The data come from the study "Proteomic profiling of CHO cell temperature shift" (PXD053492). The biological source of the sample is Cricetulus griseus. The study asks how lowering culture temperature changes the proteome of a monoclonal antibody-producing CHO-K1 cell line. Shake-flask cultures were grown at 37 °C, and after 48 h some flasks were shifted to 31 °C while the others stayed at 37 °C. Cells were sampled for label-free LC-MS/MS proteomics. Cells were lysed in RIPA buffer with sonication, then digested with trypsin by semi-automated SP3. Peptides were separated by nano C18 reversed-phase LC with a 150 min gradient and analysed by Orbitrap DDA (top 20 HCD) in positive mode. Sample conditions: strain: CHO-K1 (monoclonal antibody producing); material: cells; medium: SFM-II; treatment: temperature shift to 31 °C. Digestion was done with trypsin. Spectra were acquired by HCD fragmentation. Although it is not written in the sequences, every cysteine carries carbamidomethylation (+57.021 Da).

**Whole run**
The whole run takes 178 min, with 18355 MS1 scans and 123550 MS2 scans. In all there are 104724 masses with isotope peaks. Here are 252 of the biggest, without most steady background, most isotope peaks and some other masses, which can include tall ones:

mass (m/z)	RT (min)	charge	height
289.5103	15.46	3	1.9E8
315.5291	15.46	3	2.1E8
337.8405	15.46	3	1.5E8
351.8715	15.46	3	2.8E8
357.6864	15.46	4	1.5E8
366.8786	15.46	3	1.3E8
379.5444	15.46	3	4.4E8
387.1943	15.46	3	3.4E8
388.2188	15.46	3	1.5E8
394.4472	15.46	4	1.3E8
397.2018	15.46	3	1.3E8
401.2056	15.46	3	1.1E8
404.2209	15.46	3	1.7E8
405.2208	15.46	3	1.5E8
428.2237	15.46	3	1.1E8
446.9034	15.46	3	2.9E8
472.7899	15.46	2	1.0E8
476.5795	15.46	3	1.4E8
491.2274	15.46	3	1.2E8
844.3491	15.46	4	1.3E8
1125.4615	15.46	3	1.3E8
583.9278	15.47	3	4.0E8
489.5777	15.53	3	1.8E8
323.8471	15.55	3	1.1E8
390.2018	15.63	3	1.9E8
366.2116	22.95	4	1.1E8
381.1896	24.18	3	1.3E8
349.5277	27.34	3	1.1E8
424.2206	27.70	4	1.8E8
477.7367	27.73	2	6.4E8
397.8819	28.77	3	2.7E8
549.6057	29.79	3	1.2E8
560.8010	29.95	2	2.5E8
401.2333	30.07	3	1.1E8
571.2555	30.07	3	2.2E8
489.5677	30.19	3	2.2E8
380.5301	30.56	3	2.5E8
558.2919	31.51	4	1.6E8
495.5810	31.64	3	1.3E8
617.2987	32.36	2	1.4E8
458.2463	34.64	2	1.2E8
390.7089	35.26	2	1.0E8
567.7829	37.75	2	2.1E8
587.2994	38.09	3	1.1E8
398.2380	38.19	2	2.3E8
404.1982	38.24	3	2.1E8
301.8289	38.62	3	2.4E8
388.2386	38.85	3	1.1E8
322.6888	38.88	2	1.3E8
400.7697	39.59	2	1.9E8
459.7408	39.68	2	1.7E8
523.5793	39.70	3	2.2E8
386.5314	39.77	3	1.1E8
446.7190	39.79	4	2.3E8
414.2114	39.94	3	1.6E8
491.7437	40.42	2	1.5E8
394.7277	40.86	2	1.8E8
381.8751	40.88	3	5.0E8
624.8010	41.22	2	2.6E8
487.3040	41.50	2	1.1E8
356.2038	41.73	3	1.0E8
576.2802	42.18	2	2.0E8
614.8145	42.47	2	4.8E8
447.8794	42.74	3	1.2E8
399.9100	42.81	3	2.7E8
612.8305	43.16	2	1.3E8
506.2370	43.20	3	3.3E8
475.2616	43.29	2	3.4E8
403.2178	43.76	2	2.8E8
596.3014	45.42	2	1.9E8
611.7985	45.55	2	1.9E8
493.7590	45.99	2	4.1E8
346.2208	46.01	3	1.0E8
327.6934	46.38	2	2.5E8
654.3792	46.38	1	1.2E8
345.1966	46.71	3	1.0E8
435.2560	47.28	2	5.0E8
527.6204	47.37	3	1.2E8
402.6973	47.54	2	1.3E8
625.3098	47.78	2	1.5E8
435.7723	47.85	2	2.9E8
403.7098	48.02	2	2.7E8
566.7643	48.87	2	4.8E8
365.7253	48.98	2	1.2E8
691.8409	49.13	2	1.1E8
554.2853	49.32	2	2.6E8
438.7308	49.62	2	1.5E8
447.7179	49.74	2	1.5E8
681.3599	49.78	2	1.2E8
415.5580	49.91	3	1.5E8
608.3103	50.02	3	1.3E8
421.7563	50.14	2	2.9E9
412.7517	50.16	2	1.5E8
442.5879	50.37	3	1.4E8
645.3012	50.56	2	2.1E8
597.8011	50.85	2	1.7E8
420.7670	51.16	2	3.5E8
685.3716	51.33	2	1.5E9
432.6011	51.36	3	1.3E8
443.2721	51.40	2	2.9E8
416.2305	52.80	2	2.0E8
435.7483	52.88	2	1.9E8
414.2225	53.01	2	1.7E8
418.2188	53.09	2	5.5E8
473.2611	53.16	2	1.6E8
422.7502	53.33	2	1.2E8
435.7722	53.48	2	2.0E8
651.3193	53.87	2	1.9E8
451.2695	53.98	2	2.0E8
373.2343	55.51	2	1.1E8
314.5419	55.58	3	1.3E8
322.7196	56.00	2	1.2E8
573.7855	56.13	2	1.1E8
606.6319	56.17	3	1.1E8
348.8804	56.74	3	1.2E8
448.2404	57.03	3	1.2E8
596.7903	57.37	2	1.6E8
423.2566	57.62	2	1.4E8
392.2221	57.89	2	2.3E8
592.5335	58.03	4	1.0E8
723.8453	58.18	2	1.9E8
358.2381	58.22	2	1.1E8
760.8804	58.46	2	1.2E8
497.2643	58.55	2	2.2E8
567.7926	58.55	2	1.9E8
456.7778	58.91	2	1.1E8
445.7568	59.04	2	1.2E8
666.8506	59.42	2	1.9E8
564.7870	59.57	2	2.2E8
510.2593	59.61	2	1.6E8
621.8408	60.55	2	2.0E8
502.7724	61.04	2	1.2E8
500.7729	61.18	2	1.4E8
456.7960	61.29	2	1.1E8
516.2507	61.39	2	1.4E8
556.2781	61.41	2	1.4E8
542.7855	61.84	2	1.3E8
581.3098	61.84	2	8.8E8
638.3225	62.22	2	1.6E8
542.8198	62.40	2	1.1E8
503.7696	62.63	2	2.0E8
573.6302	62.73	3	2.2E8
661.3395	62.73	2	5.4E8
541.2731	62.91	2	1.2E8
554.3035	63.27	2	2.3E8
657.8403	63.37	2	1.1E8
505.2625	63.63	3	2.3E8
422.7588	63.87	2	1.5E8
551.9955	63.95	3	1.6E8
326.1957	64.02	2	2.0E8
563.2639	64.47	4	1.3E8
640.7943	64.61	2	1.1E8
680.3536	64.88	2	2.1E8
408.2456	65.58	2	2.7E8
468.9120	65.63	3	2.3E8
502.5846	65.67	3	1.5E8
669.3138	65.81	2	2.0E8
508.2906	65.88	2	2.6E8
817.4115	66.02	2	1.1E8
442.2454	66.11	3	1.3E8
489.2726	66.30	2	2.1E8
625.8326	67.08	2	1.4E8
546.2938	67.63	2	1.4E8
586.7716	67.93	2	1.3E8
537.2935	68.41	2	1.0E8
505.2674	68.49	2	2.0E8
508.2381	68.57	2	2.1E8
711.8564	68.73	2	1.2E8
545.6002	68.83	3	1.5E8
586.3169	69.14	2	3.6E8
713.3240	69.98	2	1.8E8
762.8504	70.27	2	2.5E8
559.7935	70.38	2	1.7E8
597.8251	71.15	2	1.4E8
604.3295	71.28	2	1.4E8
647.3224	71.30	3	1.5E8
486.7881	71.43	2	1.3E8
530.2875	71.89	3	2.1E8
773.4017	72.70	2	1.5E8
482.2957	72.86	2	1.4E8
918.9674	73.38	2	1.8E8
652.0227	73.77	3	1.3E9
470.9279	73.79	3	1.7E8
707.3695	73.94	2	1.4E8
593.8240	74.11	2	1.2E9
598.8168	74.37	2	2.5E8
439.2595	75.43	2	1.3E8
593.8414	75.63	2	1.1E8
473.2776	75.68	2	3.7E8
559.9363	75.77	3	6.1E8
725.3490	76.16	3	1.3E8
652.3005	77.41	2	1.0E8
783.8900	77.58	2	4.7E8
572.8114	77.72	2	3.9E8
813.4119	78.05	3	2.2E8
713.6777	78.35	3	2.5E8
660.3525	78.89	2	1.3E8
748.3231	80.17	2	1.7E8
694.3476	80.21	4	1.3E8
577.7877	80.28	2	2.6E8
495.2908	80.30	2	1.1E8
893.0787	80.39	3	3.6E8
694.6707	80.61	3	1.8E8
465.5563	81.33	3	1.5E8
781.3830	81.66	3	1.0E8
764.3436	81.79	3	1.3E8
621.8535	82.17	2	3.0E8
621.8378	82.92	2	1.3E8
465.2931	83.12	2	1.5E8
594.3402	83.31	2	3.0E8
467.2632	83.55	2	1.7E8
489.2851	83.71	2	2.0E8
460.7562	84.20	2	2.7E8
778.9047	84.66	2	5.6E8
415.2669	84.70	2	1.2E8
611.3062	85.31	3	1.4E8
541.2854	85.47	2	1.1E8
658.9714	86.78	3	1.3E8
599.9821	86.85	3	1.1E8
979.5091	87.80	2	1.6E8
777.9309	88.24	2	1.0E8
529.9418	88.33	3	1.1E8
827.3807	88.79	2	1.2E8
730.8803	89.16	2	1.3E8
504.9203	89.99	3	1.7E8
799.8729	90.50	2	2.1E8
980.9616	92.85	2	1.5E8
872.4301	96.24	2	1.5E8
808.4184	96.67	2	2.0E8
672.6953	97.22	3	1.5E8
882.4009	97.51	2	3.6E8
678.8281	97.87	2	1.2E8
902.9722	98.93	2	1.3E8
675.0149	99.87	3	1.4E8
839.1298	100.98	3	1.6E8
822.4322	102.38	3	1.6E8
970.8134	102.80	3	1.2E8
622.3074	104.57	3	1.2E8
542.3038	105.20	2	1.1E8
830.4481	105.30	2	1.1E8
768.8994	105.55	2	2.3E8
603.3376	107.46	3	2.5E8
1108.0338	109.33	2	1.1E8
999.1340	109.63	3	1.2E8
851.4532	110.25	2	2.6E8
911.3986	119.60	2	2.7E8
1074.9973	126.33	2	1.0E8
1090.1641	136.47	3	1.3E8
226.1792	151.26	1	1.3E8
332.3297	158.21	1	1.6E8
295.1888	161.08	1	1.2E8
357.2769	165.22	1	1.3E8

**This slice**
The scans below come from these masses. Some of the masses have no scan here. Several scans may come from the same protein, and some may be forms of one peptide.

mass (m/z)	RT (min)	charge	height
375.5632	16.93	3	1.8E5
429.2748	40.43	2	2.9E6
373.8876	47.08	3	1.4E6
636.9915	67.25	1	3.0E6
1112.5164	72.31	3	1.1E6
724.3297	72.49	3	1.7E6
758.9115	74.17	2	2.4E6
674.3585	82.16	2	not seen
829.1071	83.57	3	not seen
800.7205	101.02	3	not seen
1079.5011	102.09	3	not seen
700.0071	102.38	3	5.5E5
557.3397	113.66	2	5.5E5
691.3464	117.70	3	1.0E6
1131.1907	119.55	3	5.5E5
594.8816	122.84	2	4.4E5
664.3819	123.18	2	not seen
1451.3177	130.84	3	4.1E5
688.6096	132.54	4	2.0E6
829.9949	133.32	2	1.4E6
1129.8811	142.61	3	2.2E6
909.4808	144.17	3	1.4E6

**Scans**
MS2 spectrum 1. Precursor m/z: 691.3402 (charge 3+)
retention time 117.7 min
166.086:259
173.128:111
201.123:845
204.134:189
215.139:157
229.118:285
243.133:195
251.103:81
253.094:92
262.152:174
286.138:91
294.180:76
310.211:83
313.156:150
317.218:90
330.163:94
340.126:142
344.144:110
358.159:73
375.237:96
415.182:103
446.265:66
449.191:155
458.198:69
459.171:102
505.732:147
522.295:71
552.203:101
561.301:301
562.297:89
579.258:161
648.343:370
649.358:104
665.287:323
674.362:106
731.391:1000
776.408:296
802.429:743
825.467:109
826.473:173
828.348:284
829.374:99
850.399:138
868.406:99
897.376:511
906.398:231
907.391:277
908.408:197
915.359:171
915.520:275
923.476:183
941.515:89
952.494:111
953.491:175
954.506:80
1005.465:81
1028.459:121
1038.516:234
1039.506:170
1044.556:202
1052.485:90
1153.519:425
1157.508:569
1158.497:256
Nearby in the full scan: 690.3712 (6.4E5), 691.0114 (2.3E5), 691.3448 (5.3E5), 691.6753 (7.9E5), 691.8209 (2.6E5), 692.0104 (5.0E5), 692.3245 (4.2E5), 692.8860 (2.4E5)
Peak assignments:
* 204.134 = y(2) +GK
* 317.218 = y(3) +L
* 446.265 = y(4) +E
* 674.362 = y(6) +LD
* 731.391 = y(7) +G
* 802.429 = y(8) +A
* 915.520 = y(9) +L
* 1044.556 = y(10) +E
* 253.094 = b(2) +DH
* 340.126 = b(3) +S
* 552.203 = b(5) +PD
* 665.287 = b(6) +L
* 828.348 = b(7) +Y
* 458.198 = b(8)++ +S
* 1028.459 = b(9) +L
* 1157.508 = b(10) +E
* 579.258 = b(10)++
* 897.376 = b(8)-H2O
* 449.191 = b(8)-H2O++
* 505.732 = b(9)-H2O++
* 173.128 = internal SL-CO
* 201.123 = internal SL
* 215.139 = internal LE-CO
* 243.133 = internal LE
* 251.103 = internal YS
* 286.138 = internal GLD
* 330.163 = internal SLE
* 358.159 = internal LDE
* 415.182 = internal GLDE
Top hit: DHSPDLYSLELAGLDELGK
ID confidence: 99%
Protein: Renin receptor (I79_000575, G3GSG4)
Apparently also in the isolation window: DLDDFQSWLSR, charge 2, m/z 691.32; its peaks: b(2) 229.118, y(2) 262.152, b(3) 344.144, y(3) 375.237, b(4) 459.171, y(5) 648.343, y(6) 776.408, y(7) 923.476, y(9) 1153.519

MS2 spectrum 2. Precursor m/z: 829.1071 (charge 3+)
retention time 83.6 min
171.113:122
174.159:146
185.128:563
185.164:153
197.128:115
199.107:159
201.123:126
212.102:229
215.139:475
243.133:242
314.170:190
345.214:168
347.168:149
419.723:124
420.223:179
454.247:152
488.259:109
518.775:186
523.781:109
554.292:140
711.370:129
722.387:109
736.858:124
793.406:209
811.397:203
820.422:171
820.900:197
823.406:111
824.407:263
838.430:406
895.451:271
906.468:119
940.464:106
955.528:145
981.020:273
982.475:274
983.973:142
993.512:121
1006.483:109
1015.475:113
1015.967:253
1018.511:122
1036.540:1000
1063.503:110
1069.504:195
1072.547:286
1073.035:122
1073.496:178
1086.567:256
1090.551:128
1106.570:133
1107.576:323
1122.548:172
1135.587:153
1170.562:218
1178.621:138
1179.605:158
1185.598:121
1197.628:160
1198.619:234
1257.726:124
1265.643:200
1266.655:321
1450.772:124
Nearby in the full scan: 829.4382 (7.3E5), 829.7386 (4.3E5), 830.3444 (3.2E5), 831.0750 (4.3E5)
Peak assignments:
* 345.214 = y(3) +PTK
* 838.430 = y(8)
* 419.723 = y(8)++
* 1036.540 = y(10) +PT
* 518.775 = y(10)++
* 1107.576 = y(11) +A
* 554.292 = y(11)++
* 1178.621 = y(12) +A
* 1265.643 = y(13) +S
* 185.128 = b(2) +AL
* 314.170 = b(3) +E
* 1106.570 = b(11)
* 820.422 = y(8)-H2O
* 1090.551 = y(11)-NH3
* 1198.619 = y(24)-NH3++
* 1018.511 = b(10)-NH3
* 420.223 = y(8)++ M+1
* 1266.655 = y(13) M+1
Top hit: ALEPNPTLAQALSAAPTPTASHPTK selected as M+1
ID confidence: 50%
Other candidates: ALEPNPTLAQ[Deamidated]ALSAAPTPTASHPTK - 30%
Protein: Protein transport protein Sec24B isoform X2 (Sec24b, A0A9J7J6I2), if the peptide is right

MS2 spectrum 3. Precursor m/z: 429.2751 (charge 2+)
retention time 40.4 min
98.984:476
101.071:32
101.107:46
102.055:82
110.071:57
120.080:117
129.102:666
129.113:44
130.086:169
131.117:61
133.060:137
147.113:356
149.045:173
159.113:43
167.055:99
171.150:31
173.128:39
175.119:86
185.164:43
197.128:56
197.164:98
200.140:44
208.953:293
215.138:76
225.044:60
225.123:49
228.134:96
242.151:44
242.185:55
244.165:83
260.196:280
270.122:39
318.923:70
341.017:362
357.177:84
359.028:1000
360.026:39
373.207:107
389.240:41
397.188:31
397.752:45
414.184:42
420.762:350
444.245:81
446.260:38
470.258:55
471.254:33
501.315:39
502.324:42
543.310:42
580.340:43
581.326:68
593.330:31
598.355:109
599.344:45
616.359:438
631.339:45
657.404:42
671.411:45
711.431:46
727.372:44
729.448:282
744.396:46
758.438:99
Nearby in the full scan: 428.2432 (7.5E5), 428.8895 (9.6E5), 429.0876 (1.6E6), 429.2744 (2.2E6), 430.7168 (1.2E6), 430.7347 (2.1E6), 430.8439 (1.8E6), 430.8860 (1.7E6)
Peak assignments:
* 147.113 = y(1) +K
* 260.196 = y(2) +L
* 389.240 = y(3) +E
* 502.324 = y(4) +L
* 616.359 = y(5) +N
* 729.448 = y(6) +I
* 242.185 = b(2) +KI
* 598.355 = b(5) +NLE
* 711.431 = b(6) +L
* 129.102 = y(1)-H2O
* 130.086 = y(1)-NH3
* 599.344 = y(5)-NH3
* 580.340 = b(5)-H2O
* 581.326 = b(5)-NH3
* 101.107 = a(1)
* 420.762 = precursor-NH3++
* 102.055 = E immonium
Top hit: KINLELK
ID confidence: 99%
Protein: Acidic leucine-rich nuclear phosphoprotein 32 family member (Anp32e, A0A8C2MEU4)
Apparently also in the isolation window: LQDLVNR, charge 2, m/z 429.24; its peaks: y(1) 175.119, b(2) 242.151, b(3) 357.177, b(4) 470.258, y(4) 501.315, y(6) 744.396

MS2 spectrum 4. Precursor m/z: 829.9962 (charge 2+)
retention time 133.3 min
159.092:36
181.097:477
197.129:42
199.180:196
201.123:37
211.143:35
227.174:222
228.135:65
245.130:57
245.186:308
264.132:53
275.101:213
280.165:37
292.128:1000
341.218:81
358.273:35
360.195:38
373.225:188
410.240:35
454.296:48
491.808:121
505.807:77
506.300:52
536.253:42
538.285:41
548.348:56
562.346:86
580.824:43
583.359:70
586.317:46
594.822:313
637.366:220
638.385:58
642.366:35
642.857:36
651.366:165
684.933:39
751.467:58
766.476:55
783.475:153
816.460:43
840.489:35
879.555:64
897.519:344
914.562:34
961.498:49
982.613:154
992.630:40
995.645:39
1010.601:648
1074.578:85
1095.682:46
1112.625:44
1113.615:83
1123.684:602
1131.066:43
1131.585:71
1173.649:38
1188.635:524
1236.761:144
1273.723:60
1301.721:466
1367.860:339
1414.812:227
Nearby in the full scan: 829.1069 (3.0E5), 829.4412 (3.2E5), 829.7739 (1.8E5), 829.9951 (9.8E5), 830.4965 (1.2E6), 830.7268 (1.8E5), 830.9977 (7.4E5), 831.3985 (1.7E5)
Peak assignments:
* 245.186 = y(2) +IL
* 358.273 = y(3) +I
* 995.645 = y(10)
* 1367.860 = y(13) +PFK
* 292.128 = b(2) +YQ
* 536.253 = b(4) +PF
* 961.498 = b(8)
* 1188.635 = b(11) +IGG
* 594.822 = b(11)++
* 1301.721 = b(12) +I
* 651.366 = b(12)++
* 1414.812 = b(13) +I
* 227.174 = y(2)-H2O
* 275.101 = b(2)-NH3
* 1113.615 = b(10)-H2O
* 586.317 = b(11)-NH3++
* 642.366 = b(12)-H2O++
* 642.857 = b(12)-NH3++
* 264.132 = a(2)
* 1273.723 = a(12)
* 201.123 = internal LS
* 211.143 = internal PL
* 228.135 = internal IGG
* 245.130 = internal PF
* 341.218 = internal IGGI
* 373.225 = internal PFK
* 583.359 = internal PFKPL
Top hit: YQPFKPLSIGGIIIL
ID confidence: 99%
Protein: 26S proteasome non-ATPase regulatory subunit 1 (LOC100760261, A0A8C2MWM2)

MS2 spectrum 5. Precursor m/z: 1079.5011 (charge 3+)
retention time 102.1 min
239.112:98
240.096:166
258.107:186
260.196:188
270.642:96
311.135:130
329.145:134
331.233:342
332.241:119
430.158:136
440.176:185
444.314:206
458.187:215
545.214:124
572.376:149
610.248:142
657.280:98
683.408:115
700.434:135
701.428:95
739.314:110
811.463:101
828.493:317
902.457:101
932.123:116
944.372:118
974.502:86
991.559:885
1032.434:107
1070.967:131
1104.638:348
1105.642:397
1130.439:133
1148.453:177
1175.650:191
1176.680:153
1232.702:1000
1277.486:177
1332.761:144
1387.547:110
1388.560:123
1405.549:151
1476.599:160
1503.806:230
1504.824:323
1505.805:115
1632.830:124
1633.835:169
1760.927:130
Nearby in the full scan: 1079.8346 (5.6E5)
Peak assignments:
* 260.196 = y(2) +LK
* 331.233 = y(3) +A
* 444.314 = y(4) +L
* 572.376 = y(5) +Q
* 700.434 = y(6) +Q
* 828.493 = y(7) +Q
* 991.559 = y(8) +Y
* 1104.638 = y(9) +L
* 1232.702 = y(11) +GA
* 1503.806 = y(14) +GDV
* 1632.830 = y(15) +E
* 1760.927 = y(16) +Q
* 458.187 = b(4)
* 545.214 = b(5) +S
* 1148.453 = b(11)
* 1277.486 = b(12) +E
* 1405.549 = b(13) +Q
* 1476.599 = b(14) +A
* 683.408 = y(6)-NH3
* 811.463 = y(7)-NH3
* 440.176 = b(4)-H2O
* 944.372 = b(10)-H2O
* 1130.439 = b(11)-H2O
* 1387.547 = b(13)-H2O
* 240.096 = internal EQ-H2O
* 258.107 = internal EQ
* 311.135 = internal AEQ-H2O
* 329.145 = internal AEQ
* 430.158 = internal QEGD
* 1105.642 = y(9) M+1
* 1388.560 = b(13)-H2O M+1
* 1633.835 = y(15) M+1
Top hit: EAEQSTGDGSWEQAQEGDVGALYQQQLALK
ID confidence: 95%
Protein: Small subunit processome component 20-like (Utp20, G3H683)

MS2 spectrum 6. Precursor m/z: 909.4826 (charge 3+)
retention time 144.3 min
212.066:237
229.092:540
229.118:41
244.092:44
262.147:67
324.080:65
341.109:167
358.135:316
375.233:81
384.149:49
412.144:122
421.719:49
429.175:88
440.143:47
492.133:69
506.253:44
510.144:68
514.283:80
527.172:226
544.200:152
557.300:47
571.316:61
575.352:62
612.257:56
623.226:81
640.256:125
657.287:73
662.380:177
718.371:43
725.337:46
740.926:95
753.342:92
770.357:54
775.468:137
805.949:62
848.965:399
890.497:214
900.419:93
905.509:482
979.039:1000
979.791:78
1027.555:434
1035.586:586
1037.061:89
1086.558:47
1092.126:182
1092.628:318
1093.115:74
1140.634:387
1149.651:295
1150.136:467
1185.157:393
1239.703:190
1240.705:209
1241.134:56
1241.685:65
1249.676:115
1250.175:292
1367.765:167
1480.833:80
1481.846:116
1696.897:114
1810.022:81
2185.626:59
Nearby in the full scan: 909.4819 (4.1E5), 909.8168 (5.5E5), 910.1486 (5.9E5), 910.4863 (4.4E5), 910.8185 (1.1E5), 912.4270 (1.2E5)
Peak assignments:
* 262.147 = y(2) +SR
* 375.233 = y(3) +L
* 575.352 = y(5) +SL
* 662.380 = y(6) +S
* 775.468 = y(7) +I
* 890.497 = y(8) +D
* 1027.555 = y(9) +H
* 514.283 = y(9)++
* 1140.634 = y(10) +L
* 1239.703 = y(11) +V
* 1367.765 = y(12) +Q
* 1480.833 = y(13) +L
* 740.926 = y(13)++
* 1696.897 = y(15) +SE
* 848.965 = y(15)++
* 1810.022 = y(16) +L
* 905.509 = y(16)++
* 979.039 = y(17)++ +F
* 1035.586 = y(18)++ +L
* 1092.126 = y(19)++ +L
* 1149.651 = y(20)++ +D
* 1185.157 = y(21)++ +A
* 1249.676 = y(22)++ +E
* 229.092 = b(2) +NN
* 358.135 = b(3) +E
* 429.175 = b(4) +A
* 544.200 = b(5) +D
* 657.287 = b(6) +L
* 770.357 = b(7) +L
* 212.066 = b(2)-NH3
* 341.109 = b(3)-NH3
* 412.144 = b(4)-NH3
* 527.172 = b(5)-NH3
* 640.256 = b(6)-NH3
* 753.342 = b(7)-NH3
* 900.419 = b(8)-NH3
* 229.118 = internal DL
* 244.092 = internal NE
* 1092.628 = y(19)++ M+1
* 1240.705 = y(11) M+1
* 1250.175 = y(22)++ M+1
* 1481.846 = y(13) M+1
Top hit: NNEADLLFLSELQVLHDISSLLSR
ID confidence: 99%
Protein: Renin receptor (I79_000575, G3GSG4)

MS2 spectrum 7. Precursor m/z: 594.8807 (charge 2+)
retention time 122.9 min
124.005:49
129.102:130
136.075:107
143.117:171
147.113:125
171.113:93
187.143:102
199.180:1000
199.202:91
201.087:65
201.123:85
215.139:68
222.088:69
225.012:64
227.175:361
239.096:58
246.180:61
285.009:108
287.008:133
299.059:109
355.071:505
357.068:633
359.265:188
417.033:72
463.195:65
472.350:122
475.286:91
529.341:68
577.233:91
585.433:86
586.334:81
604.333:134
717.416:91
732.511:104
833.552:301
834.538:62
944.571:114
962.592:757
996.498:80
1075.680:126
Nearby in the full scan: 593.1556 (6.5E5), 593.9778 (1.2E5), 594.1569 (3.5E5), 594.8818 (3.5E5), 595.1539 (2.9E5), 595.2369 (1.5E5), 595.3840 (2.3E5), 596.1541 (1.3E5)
Peak assignments:
* 147.113 = y(1) +K
* 246.180 = y(2) +V
* 359.265 = y(3) +L
* 472.350 = y(4) +I
* 585.433 = y(5) +L
* 732.511 = y(6) +F
* 833.552 = y(7) +T
* 962.592 = y(8) +E
* 1075.680 = y(9) +L
* 227.175 = b(2) +LL
* 604.333 = b(5) +ETF
* 717.416 = b(6) +L
* 129.102 = y(1)-H2O
* 944.571 = y(8)-H2O
* 529.341 = y(9)-H2O++
* 199.180 = a(2)
Top hit: LLETFLILVK
ID confidence: 99%
Protein: Small subunit processome component 20-like (Utp20, G3H683)

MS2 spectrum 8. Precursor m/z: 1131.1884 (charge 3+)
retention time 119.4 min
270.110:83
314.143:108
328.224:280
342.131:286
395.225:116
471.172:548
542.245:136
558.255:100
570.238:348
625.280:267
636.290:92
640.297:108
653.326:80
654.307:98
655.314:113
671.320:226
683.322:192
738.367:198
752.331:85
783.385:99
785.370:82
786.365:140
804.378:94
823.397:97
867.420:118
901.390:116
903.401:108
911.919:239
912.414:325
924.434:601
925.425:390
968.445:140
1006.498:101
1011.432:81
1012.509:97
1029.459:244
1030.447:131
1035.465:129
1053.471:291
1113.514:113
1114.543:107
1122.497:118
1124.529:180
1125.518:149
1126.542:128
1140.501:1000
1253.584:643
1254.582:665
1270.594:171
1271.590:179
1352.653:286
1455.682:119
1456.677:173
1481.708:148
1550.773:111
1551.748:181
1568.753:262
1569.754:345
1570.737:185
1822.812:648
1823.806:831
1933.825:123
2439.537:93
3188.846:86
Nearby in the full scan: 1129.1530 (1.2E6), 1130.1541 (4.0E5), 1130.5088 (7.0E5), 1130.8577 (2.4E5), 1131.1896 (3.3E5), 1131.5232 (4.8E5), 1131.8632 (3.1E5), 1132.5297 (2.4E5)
Peak assignments:
* 395.225 = y(3) +TFK
* 625.280 = y(5) +DD
* 738.367 = y(6) +I
* 867.420 = y(7) +E
* 924.434 = y(8) +G
* 1053.471 = y(9) +E
* 1140.501 = y(10) +S
* 1253.584 = y(11) +L
* 1352.653 = y(12) +V
* 1481.708 = y(13) +E
* 1822.812 = y(16) +PDE
* 911.919 = y(16)++
* 968.445 = y(17)++ +L
* 1125.518 = y(20)++ +QAN[Deamidated]
* 558.255 = b(6)
* 786.365 = b(8) +LD
* 901.390 = b(9) +D
* 1029.459 = b(10) +Q
* 1270.594 = b(12) +IQ
* 1456.677 = b(14) +AN[Deamidated]
* 1569.754 = b(15) +L
* 1035.465 = y(9)-H2O
* 1122.497 = y(10)-H2O
* 903.401 = y(16)-NH3++
* 653.326 = b(7)-H2O
* 654.307 = b(7)-NH3
* 1011.432 = b(10)-H2O
* 1124.529 = b(11)-H2O
* 1551.748 = b(15)-H2O
* 342.131 = internal PDE
* 471.172 = internal PDEE
* 570.238 = internal PDEEV
* 683.322 = internal PDEEVL
* 912.414 = y(16)++ M+1
* 1254.582 = y(11) M+1
* 1271.590 = b(12) M+1
* 1823.806 = y(16) M+1
Top hit: GAATQELDDQIQAN[Deamidated]LPDEEVLSEGEIDDTFK
ID confidence: 70%
Other candidates: GAATQELDDQIQANLPDEEVLSEGEIDDTFK selected as M+1 - 20%
Protein: Calpain-1 catalytic subunit (I79_024883, G3ILW1)

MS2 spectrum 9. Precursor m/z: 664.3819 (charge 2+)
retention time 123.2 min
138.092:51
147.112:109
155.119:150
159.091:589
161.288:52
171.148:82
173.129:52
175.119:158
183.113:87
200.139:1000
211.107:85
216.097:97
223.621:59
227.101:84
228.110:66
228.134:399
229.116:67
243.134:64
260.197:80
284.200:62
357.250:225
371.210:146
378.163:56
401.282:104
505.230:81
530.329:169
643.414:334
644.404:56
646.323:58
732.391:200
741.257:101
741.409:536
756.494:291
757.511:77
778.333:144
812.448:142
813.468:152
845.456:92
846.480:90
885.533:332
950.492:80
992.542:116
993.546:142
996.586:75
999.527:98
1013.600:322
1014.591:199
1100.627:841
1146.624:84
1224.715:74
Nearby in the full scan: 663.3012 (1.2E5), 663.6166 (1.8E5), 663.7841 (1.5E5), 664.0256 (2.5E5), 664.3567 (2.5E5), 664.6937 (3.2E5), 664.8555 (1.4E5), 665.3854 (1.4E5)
Peak assignments:
* 175.119 = y(1) +R
* 401.282 = y(3) +LL
* 530.329 = y(4) +E
* 643.414 = y(5) +I
* 756.494 = y(6) +I
* 885.533 = y(7) +E
* 1013.600 = y(8) +Q
* 1100.627 = y(9) +S
* 228.134 = b(2) +NL
* 996.586 = y(8)-NH3
* 211.107 = b(2)-NH3
* 200.139 = a(2)
* 216.097 = internal SQ
* 243.134 = internal EI
Top hit: NLSQEIIELLR
ID confidence: 99%
Protein: Small subunit processome component 20-like (Utp20, G3H683)
Apparently also in the isolation window: KEDLVFIFWAPESAPLK, charge 3, m/z 664.03; its peaks: y(1) 147.112, y(2) 260.197, y(3) 357.250, b(6) 732.391, y(7) 741.409, y(8) 812.448, b(8) 992.542

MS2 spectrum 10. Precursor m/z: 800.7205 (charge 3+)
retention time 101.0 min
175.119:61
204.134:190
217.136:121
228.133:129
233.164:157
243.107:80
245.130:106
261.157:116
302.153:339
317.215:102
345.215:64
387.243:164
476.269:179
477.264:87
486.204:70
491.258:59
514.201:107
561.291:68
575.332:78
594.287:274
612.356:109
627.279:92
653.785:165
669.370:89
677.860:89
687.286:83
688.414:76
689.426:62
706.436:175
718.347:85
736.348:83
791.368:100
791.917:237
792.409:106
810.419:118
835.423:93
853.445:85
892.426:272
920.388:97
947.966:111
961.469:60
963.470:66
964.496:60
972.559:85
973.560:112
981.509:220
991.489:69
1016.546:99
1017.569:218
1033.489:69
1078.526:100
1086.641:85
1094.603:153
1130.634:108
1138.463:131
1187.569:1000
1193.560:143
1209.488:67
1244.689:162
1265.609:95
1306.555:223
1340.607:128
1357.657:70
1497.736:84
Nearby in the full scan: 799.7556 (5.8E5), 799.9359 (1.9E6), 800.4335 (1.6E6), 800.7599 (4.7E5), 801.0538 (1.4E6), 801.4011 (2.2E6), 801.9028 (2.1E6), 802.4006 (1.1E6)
Peak assignments:
* 175.119 = y(1) +R
* 561.291 = y(5)
* 791.368 = y(7) +DD
* 920.388 = y(8) +E
* 1138.463 = y(10) +SM
* 1209.488 = y(11) +A
* 1306.555 = y(12) +P
* 653.785 = y(12)++
* 853.445 = b(7)
* 981.509 = b(8) +Q
* 491.258 = b(8)++
* 1094.603 = b(9) +L
* 964.496 = b(8)-NH3
* 1244.689 = b(11)-H2O
Top hit: ILNHFDIQLPASMEDDGLSER
ID confidence: 90%
Protein: Small subunit processome component 20-like (Utp20, G3H683)

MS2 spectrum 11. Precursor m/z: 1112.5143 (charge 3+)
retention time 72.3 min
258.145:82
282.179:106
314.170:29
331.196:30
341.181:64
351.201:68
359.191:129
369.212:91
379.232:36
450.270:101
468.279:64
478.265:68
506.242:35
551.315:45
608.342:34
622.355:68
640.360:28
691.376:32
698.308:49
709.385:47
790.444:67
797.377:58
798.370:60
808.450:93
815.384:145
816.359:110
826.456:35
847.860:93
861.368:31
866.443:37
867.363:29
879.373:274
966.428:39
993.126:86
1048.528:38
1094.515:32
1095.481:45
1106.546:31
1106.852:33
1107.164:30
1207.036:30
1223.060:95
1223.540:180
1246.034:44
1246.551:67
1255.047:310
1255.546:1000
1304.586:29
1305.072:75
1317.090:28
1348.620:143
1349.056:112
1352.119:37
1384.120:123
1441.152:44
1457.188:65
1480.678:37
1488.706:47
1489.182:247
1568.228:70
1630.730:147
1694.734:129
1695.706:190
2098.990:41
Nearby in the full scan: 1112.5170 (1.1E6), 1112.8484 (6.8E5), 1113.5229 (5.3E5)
Peak assignments:
* 506.242 = y(4)
* 879.373 = y(7) +PM[Oxidation]E
* 1694.734 = y(15)
* 847.860 = y(15)++
* 1207.036 = y(23)++
* 1255.546 = y(24)++ +P
* 1305.072 = y(25)++ +V
* 1384.120 = y(27)++ +AS
* 1489.182 = y(29)++ +PI
* 1568.228 = y(31)++ +GT
* 258.145 = b(3) +TVG
* 359.191 = b(4) +T
* 640.360 = b(7) +PIA
* 826.456 = b(9) +SV
* 815.384 = y(7)-CH4SO
* 861.368 = y(7)-H2O
* 1223.540 = y(24)-CH4SO++
* 1246.551 = y(24)-H2O++
* 1352.119 = y(27)-CH4SO++
* 1480.678 = y(29)-NH3++
* 341.181 = b(4)-H2O
* 551.315 = b(6)-H2O
* 622.355 = b(7)-H2O
* 709.385 = b(8)-H2O
* 808.450 = b(9)-H2O
* 1457.188 = b(30)-H2O++
* 331.196 = a(4)
* 1106.852 = precursor-NH3+++
* 282.179 = internal PIA
* 369.212 = internal GTPI
* 468.279 = internal PIASV
Top hit: TVGTPIASVPGSTN[Deamidated]TGTVPGSEKDSDPM[Oxidation]ETEEK
ID confidence: 75%
Protein: 26S proteasome non-ATPase regulatory subunit 1 (LOC100760261, A0A8C2MWM2), if the peptide is right

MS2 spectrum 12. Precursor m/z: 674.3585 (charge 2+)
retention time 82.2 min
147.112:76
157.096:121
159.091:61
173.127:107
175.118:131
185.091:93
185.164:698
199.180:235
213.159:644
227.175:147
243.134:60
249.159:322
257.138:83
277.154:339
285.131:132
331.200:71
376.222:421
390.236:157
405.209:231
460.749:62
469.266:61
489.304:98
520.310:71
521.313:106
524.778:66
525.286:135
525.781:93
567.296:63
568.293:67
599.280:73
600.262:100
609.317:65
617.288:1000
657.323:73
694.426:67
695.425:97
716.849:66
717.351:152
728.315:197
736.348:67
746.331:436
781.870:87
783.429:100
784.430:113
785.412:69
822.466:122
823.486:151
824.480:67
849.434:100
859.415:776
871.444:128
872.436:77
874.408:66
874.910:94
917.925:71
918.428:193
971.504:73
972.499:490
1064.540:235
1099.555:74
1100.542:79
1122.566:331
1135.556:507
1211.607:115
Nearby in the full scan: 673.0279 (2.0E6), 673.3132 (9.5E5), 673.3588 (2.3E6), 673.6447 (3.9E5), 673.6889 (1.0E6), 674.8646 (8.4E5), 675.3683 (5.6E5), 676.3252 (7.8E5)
Peak assignments:
* 147.112 = y(1) +K
* 405.209 = y(4) +SGN
* 617.288 = y(6) +PD
* 746.331 = y(7) +E
* 859.415 = y(8) +L
* 972.499 = y(9) +L
* 1135.556 = y(10) +Y
* 213.159 = b(2) +VL
* 376.222 = b(3) +Y
* 489.304 = b(4) +L
* 599.280 = y(6)-H2O
* 600.262 = y(6)-NH3
* 728.315 = y(7)-H2O
* 185.164 = a(2)
* 199.180 = internal LL-CO
* 227.175 = internal LL
* 243.134 = internal LE
* 249.159 = internal LY-CO
* 277.154 = internal LY
* 390.236 = internal LYL
Top hit: VLYLLEPDSGNK
ID confidence: 99%
Protein: Small subunit processome component 20-like (Utp20, G3H683)

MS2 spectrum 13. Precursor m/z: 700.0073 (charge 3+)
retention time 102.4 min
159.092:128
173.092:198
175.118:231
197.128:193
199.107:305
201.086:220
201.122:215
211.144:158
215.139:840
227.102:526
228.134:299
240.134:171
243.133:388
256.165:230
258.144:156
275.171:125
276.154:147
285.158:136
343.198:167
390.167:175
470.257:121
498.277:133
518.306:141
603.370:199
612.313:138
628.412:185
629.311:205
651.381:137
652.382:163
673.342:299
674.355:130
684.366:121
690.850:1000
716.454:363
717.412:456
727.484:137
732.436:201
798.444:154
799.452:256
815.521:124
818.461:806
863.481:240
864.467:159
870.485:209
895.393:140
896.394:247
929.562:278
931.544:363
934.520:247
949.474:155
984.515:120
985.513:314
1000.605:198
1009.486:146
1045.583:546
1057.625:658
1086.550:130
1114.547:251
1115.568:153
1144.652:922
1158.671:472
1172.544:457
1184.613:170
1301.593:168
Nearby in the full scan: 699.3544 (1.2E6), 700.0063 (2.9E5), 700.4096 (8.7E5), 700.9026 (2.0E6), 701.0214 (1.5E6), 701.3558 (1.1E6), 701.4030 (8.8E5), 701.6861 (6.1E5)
Peak assignments:
* 175.118 = y(1) +R
* 673.342 = y(5)
* 1086.550 = y(9)
* 612.313 = y(10)++ +H
* 949.474 = y(16)++
* 201.086 = b(2) +AE
* 173.092 = a(2)
* 159.092 = W immonium
Top hit: AEEIDAVFHGAVWPQICR
ID confidence: 90%
Protein: Small subunit processome component 20-like (Utp20, G3H683)

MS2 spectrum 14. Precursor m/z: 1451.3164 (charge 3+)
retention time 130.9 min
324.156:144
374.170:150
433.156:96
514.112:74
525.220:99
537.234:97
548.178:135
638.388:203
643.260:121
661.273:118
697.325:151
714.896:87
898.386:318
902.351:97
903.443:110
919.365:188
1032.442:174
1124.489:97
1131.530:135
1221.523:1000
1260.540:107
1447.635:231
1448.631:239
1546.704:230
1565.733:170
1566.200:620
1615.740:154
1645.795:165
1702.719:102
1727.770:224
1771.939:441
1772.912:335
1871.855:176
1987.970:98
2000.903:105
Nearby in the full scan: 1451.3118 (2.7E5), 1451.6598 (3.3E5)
Peak assignments:
* 525.220 = y(4)
* 898.386 = y(7) +PFE
* 1124.489 = y(9) +PE
* 1221.523 = y(10) +P
* 1447.635 = y(12) +PE
* 1448.631 = y(25)++
* 1546.704 = y(27)++ +PV
* 433.156 = b(4)
* 548.178 = b(5) +D
* 661.273 = b(6) +I
* 919.365 = b(8) +EE
* 1032.442 = b(9) +L
* 1260.540 = b(11) +VE
* 1566.200 = b(28)++
* 1727.770 = b(31)++ +PPE
* 643.260 = b(6)-H2O
* 1871.855 = b(18)-H2O
* 324.156 = internal PEP
* 374.170 = internal EPF
* 537.234 = internal PFEY
* 697.325 = internal PPEPFE
Top hit: DTSEDIEELVEPVAAHGPKIEEEEQ[Deamidated]EPEPPEPFEYIDD
ID confidence: 70%
Protein: 26S proteasome non-ATPase regulatory subunit 1 (LOC100760261, A0A8C2MWM2), if the peptide is right

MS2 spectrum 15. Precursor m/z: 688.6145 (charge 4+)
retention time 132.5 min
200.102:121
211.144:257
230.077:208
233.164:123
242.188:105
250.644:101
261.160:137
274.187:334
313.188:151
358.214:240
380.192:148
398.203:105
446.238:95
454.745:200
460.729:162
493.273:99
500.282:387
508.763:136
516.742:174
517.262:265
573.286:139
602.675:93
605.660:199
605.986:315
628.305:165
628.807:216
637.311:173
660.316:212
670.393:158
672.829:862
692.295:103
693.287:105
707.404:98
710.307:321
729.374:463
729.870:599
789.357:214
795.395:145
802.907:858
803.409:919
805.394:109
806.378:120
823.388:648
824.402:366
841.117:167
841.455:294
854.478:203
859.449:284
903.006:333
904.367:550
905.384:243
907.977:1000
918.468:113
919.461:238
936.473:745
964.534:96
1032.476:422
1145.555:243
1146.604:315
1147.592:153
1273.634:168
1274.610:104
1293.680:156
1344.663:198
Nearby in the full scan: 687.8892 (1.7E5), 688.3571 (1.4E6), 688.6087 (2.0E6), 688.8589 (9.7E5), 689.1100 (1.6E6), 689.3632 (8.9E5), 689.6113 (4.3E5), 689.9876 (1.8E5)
Peak assignments: -
Top hit: unknown

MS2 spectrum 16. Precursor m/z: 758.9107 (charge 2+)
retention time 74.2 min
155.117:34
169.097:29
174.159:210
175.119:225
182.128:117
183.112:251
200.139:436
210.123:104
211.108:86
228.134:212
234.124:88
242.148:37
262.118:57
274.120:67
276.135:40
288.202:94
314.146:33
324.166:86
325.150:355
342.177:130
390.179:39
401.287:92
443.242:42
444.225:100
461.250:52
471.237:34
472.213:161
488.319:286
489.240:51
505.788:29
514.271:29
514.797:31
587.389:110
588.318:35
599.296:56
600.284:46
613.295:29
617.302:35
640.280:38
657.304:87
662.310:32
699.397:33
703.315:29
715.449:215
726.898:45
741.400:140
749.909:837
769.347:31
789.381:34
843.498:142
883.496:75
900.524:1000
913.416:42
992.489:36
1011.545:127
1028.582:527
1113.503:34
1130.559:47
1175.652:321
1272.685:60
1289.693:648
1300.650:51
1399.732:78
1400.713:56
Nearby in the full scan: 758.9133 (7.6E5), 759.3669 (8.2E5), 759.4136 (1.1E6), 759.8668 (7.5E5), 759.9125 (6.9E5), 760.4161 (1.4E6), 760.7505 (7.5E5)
Peak assignments:
* 175.119 = y(1) +R
* 288.202 = y(2) +I
* 401.287 = y(3) +L
* 488.319 = y(4) +S
* 587.389 = y(5) +V
* 715.449 = y(6) +Q
* 843.498 = y(7) +Q
* 900.524 = y(8) +G
* 1028.582 = y(9) +Q
* 514.797 = y(9)++
* 1175.652 = y(10) +F
* 1289.693 = y(11) +N
* 228.134 = b(2) +QV
* 342.177 = b(3) +N
* 489.240 = b(4) +F
* 617.302 = b(5) +Q
* 883.496 = y(8)-NH3
* 505.788 = y(9)-H2O++
* 210.123 = b(2)-H2O
* 211.108 = b(2)-NH3
* 324.166 = b(3)-H2O
* 325.150 = b(3)-NH3
* 471.237 = b(4)-H2O
* 472.213 = b(4)-NH3
* 599.296 = b(5)-H2O
* 657.304 = b(6)-NH3
* 913.416 = b(8)-NH3
* 200.139 = a(2)
* 461.250 = a(4)
* 749.909 = precursor-H2O++
* 234.124 = internal NF-CO
* 262.118 = internal NF
* 276.135 = internal FQ
* 314.146 = internal QGQ
* 390.179 = internal NFQ
Top hit: QVNFQGQQVSLIR
ID confidence: 99%
Protein: Calpain-1 catalytic subunit (I79_024883, G3ILW1)

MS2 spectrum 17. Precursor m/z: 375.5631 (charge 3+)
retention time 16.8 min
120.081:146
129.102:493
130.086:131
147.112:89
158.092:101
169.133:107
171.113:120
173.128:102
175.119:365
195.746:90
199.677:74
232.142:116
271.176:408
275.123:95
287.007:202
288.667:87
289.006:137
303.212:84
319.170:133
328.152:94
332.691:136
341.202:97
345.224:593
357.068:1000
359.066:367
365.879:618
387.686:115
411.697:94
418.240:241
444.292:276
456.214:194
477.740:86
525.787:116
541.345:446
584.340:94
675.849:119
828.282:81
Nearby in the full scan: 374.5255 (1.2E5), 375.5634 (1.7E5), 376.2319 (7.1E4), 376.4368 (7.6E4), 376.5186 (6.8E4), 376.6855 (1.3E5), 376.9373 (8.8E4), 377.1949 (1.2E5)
Peak assignments:
* 175.119 = y(1) +R
* 345.224 = y(3) +AV
* 444.292 = y(4) +V
* 541.345 = y(5) +P
* 271.176 = y(5)++
* 129.102 = b(2)++ +KK
* 584.340 = b(5) +PTE
* 341.202 = b(6)++ +P
* 158.092 = y(1)-NH3
* 332.691 = b(6)-NH3++
* 328.152 = internal PTE
Top hit: KKPTEPVAVR
ID confidence: 99%
Protein: Small subunit processome component 20-like (Utp20, G3H683)

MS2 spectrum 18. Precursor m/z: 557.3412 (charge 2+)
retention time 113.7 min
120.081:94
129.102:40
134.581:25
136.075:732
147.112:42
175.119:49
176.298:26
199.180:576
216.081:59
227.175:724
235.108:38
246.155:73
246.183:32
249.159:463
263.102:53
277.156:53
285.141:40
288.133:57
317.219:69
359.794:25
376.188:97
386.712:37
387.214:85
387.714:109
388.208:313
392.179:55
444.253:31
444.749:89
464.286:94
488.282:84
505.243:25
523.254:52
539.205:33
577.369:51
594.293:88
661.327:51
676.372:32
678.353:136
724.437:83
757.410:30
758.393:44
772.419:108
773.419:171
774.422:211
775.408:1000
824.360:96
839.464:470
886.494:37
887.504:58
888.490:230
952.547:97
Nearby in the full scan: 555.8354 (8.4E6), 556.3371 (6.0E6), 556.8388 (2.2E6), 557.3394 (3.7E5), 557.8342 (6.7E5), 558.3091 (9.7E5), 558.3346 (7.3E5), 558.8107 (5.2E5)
Peak assignments: -
Top hit: unassigned
Part of the spectrum fits: YLDFIFAVK, charge 2, m/z 558.31; its peaks: y(1) 147.112, y(2) 246.183, b(2) 277.156, y(3) 317.219, b(3) 392.179, y(4) 464.286, y(5) 577.369, y(6) 724.437, y(7) 839.464, y(8) 952.547

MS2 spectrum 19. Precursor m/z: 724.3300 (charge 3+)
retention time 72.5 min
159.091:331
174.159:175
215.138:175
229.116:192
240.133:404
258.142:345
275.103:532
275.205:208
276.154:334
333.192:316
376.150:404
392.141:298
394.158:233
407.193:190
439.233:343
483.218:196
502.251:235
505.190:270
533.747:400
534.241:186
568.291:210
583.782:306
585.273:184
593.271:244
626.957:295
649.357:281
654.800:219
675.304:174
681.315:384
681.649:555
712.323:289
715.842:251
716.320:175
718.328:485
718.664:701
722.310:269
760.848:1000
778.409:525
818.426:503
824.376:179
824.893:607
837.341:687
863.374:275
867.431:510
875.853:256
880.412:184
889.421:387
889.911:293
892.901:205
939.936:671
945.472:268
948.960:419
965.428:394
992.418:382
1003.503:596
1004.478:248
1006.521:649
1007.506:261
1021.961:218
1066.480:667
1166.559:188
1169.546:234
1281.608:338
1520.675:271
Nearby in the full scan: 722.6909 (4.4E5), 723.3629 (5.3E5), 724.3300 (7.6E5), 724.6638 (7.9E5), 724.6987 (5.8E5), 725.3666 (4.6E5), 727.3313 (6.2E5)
Peak assignments:
* 276.154 = y(2) +EK
* 407.193 = y(3) +M
* 593.271 = y(4) +W
* 722.310 = y(5) +E
* 837.341 = y(6) +D
* 965.428 = y(7) +K
* 483.218 = y(7)++
* 1066.480 = y(8) +T
* 533.747 = y(8)++
* 654.800 = y(10)++ +EI
* 712.323 = y(11)++ +D
* 1520.675 = y(12) +P
* 760.848 = y(12)++
* 824.893 = y(13)++ +K
* 889.421 = y(14)++ +E
* 939.936 = y(15)++ +T
* 626.957 = y(15)+++
* 681.315 = y(16)+++ +Y
* 394.158 = b(3) +[Acetyl]-SYT
* 863.374 = b(7)
* 992.418 = b(8) +E
* 258.142 = y(2)-H2O
* 880.412 = y(14)-H2O++
* 275.103 = b(2)-H2O
* 376.150 = b(3)-H2O
* 505.190 = b(4)-H2O
* 716.320 = b(12)-H2O++
* 718.328 = precursor-H2O+++
* 718.664 = precursor-NH3+++
* 215.138 = internal IT
* 159.091 = W immonium
* 681.649 = y(16)+++ M+1
Top hit: [Acetyl]-SYTEKPDEITKDEWMEK
ID confidence: 99%
Protein: GID complex subunit 8 (Gid8, G3HGX7)

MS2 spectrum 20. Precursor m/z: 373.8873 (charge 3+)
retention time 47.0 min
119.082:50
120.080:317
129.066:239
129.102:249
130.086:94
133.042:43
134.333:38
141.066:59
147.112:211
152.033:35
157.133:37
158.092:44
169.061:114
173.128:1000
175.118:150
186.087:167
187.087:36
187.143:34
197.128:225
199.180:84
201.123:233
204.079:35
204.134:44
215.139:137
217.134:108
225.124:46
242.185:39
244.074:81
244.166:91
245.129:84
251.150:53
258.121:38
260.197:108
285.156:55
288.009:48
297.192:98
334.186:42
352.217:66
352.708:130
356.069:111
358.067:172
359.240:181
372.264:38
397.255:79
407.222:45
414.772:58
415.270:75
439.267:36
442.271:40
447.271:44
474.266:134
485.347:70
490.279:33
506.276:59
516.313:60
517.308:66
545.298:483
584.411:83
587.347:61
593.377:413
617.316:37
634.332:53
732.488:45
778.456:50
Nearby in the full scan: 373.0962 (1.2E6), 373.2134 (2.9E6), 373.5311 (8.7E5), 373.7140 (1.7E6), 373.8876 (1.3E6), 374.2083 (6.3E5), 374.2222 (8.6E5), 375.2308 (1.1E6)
Peak assignments:
* 147.112 = y(1) +K
* 260.197 = y(2) +L
* 397.255 = y(3) +H
* 593.377 = y(5) +PV
* 297.192 = y(5)++
* 778.456 = y(7) +GQ
* 439.267 = y(8)++ +V
* 129.102 = y(1)-H2O
* 130.086 = y(1)-NH3
* 242.185 = y(2)-H2O
* 352.708 = y(6)-NH3++
* 225.124 = b(2)-H2O
* 215.139 = a(2)
Top hit: ELVGQPVHLK
ID confidence: 99%
Protein: Calpain-1 catalytic subunit (I79_024883, G3ILW1)

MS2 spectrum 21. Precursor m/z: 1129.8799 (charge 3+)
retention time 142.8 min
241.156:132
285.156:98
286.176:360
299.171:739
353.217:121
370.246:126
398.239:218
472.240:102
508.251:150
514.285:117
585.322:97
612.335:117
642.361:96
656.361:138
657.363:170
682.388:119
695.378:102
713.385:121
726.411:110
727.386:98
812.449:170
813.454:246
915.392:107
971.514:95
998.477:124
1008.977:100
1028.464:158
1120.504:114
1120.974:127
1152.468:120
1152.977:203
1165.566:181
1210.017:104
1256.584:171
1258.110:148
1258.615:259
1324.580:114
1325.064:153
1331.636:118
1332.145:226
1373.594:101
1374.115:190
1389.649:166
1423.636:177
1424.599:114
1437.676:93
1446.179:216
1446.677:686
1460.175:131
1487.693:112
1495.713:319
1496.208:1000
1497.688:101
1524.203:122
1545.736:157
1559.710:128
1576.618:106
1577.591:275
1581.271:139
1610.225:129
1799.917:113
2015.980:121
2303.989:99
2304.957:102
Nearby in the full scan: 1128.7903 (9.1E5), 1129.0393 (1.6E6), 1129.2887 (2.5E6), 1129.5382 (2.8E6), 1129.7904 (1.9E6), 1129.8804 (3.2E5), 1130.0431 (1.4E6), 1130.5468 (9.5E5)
Peak assignments:
* 508.251 = y(4)
* 915.392 = y(7) +YED
* 1028.464 = y(8) +L
* 1256.584 = y(10) +EV
* 1446.179 = y(24)++
* 1495.713 = y(25)++ +V
* 299.171 = b(3) +LNA
* 398.239 = b(4) +V
* 612.335 = b(6) +VN[Deamidated]
* 1437.676 = y(24)-NH3++
* 1496.208 = b(26)-H2O++
* 370.246 = a(4)
* 285.156 = internal NAV
* 1446.677 = y(24)++ M+1
Top hit: LNAVVN[Deamidated]DFWAEISESVDKIEVLYEDEGFR
ID confidence: 40%
Protein: 26S proteasome non-ATPase regulatory subunit 1 (LOC100760261, A0A8C2MWM2), if the peptide is right

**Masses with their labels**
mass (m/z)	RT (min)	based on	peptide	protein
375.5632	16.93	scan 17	KKPTEPVAVR	Utp20
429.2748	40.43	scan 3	KINLELK	Anp32e
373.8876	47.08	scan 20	ELVGQPVHLK	Calpain-1 catalytic subunit (G3ILW1)
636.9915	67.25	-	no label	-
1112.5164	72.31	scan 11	TVGTPIASVPGSTN[Deamidated]TGTVPGSEKDSDPM[Oxidation]ETEEK (uncertain)	26S proteasome non-ATPase regulatory subunit 1 (A0A8C2MWM2), if the peptide is right
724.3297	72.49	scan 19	[Acetyl]-SYTEKPDEITKDEWMEK	Gid8
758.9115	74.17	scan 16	QVNFQGQQVSLIR	Calpain-1 catalytic subunit (G3ILW1)
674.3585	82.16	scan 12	VLYLLEPDSGNK	Utp20
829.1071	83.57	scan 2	ALEPNPTLAQALSAAPTPTASHPTK selected as M+1 (uncertain)	Sec24b, if the peptide is right
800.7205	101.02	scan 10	ILNHFDIQLPASMEDDGLSER	Utp20
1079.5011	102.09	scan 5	EAEQSTGDGSWEQAQEGDVGALYQQQLALK	Utp20
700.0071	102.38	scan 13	AEEIDAVFHGAVWPQICR	Utp20
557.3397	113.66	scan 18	no label	-
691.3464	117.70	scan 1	DHSPDLYSLELAGLDELGK	Renin receptor (G3GSG4)
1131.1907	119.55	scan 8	GAATQELDDQIQAN[Deamidated]LPDEEVLSEGEIDDTFK (uncertain)	Calpain-1 catalytic subunit (G3ILW1)
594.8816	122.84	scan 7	LLETFLILVK	Utp20
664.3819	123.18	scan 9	NLSQEIIELLR	Utp20
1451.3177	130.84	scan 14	DTSEDIEELVEPVAAHGPKIEEEEQ[Deamidated]EPEPPEPFEYIDD (uncertain)	26S proteasome non-ATPase regulatory subunit 1 (A0A8C2MWM2), if the peptide is right
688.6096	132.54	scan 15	no label	-
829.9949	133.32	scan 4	YQPFKPLSIGGIIIL	26S proteasome non-ATPase regulatory subunit 1 (A0A8C2MWM2)
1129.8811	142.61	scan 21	LNAVVN[Deamidated]DFWAEISESVDKIEVLYEDEGFR (only a guess)	26S proteasome non-ATPase regulatory subunit 1 (A0A8C2MWM2), if the peptide is right
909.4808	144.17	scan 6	NNEADLLFLSELQVLHDISSLLSR	Renin receptor (G3GSG4)

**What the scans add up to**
- Scans 1 and 6: 2 peptides of Renin receptor (I79_000575, G3GSG4). These scans cover residues 127-150 and 157-175 of its 300 residues.
- Scans 5, 7, 9, 10, 12, 13 and 17: 7 peptides of Small subunit processome component 20-like (Utp20, G3H683). These scans cover residues 322-331, 652-672, 780-809, 1174-1191, 2508-2517, 2561-2572 and 2692-2702 of its 2786 residues.
- Scans 8, 16 and 20: 3 peptides of Calpain-1 catalytic subunit (I79_024883, G3ILW1). These scans cover residues 281-293, 451-460 and 517-547 of its 740 residues.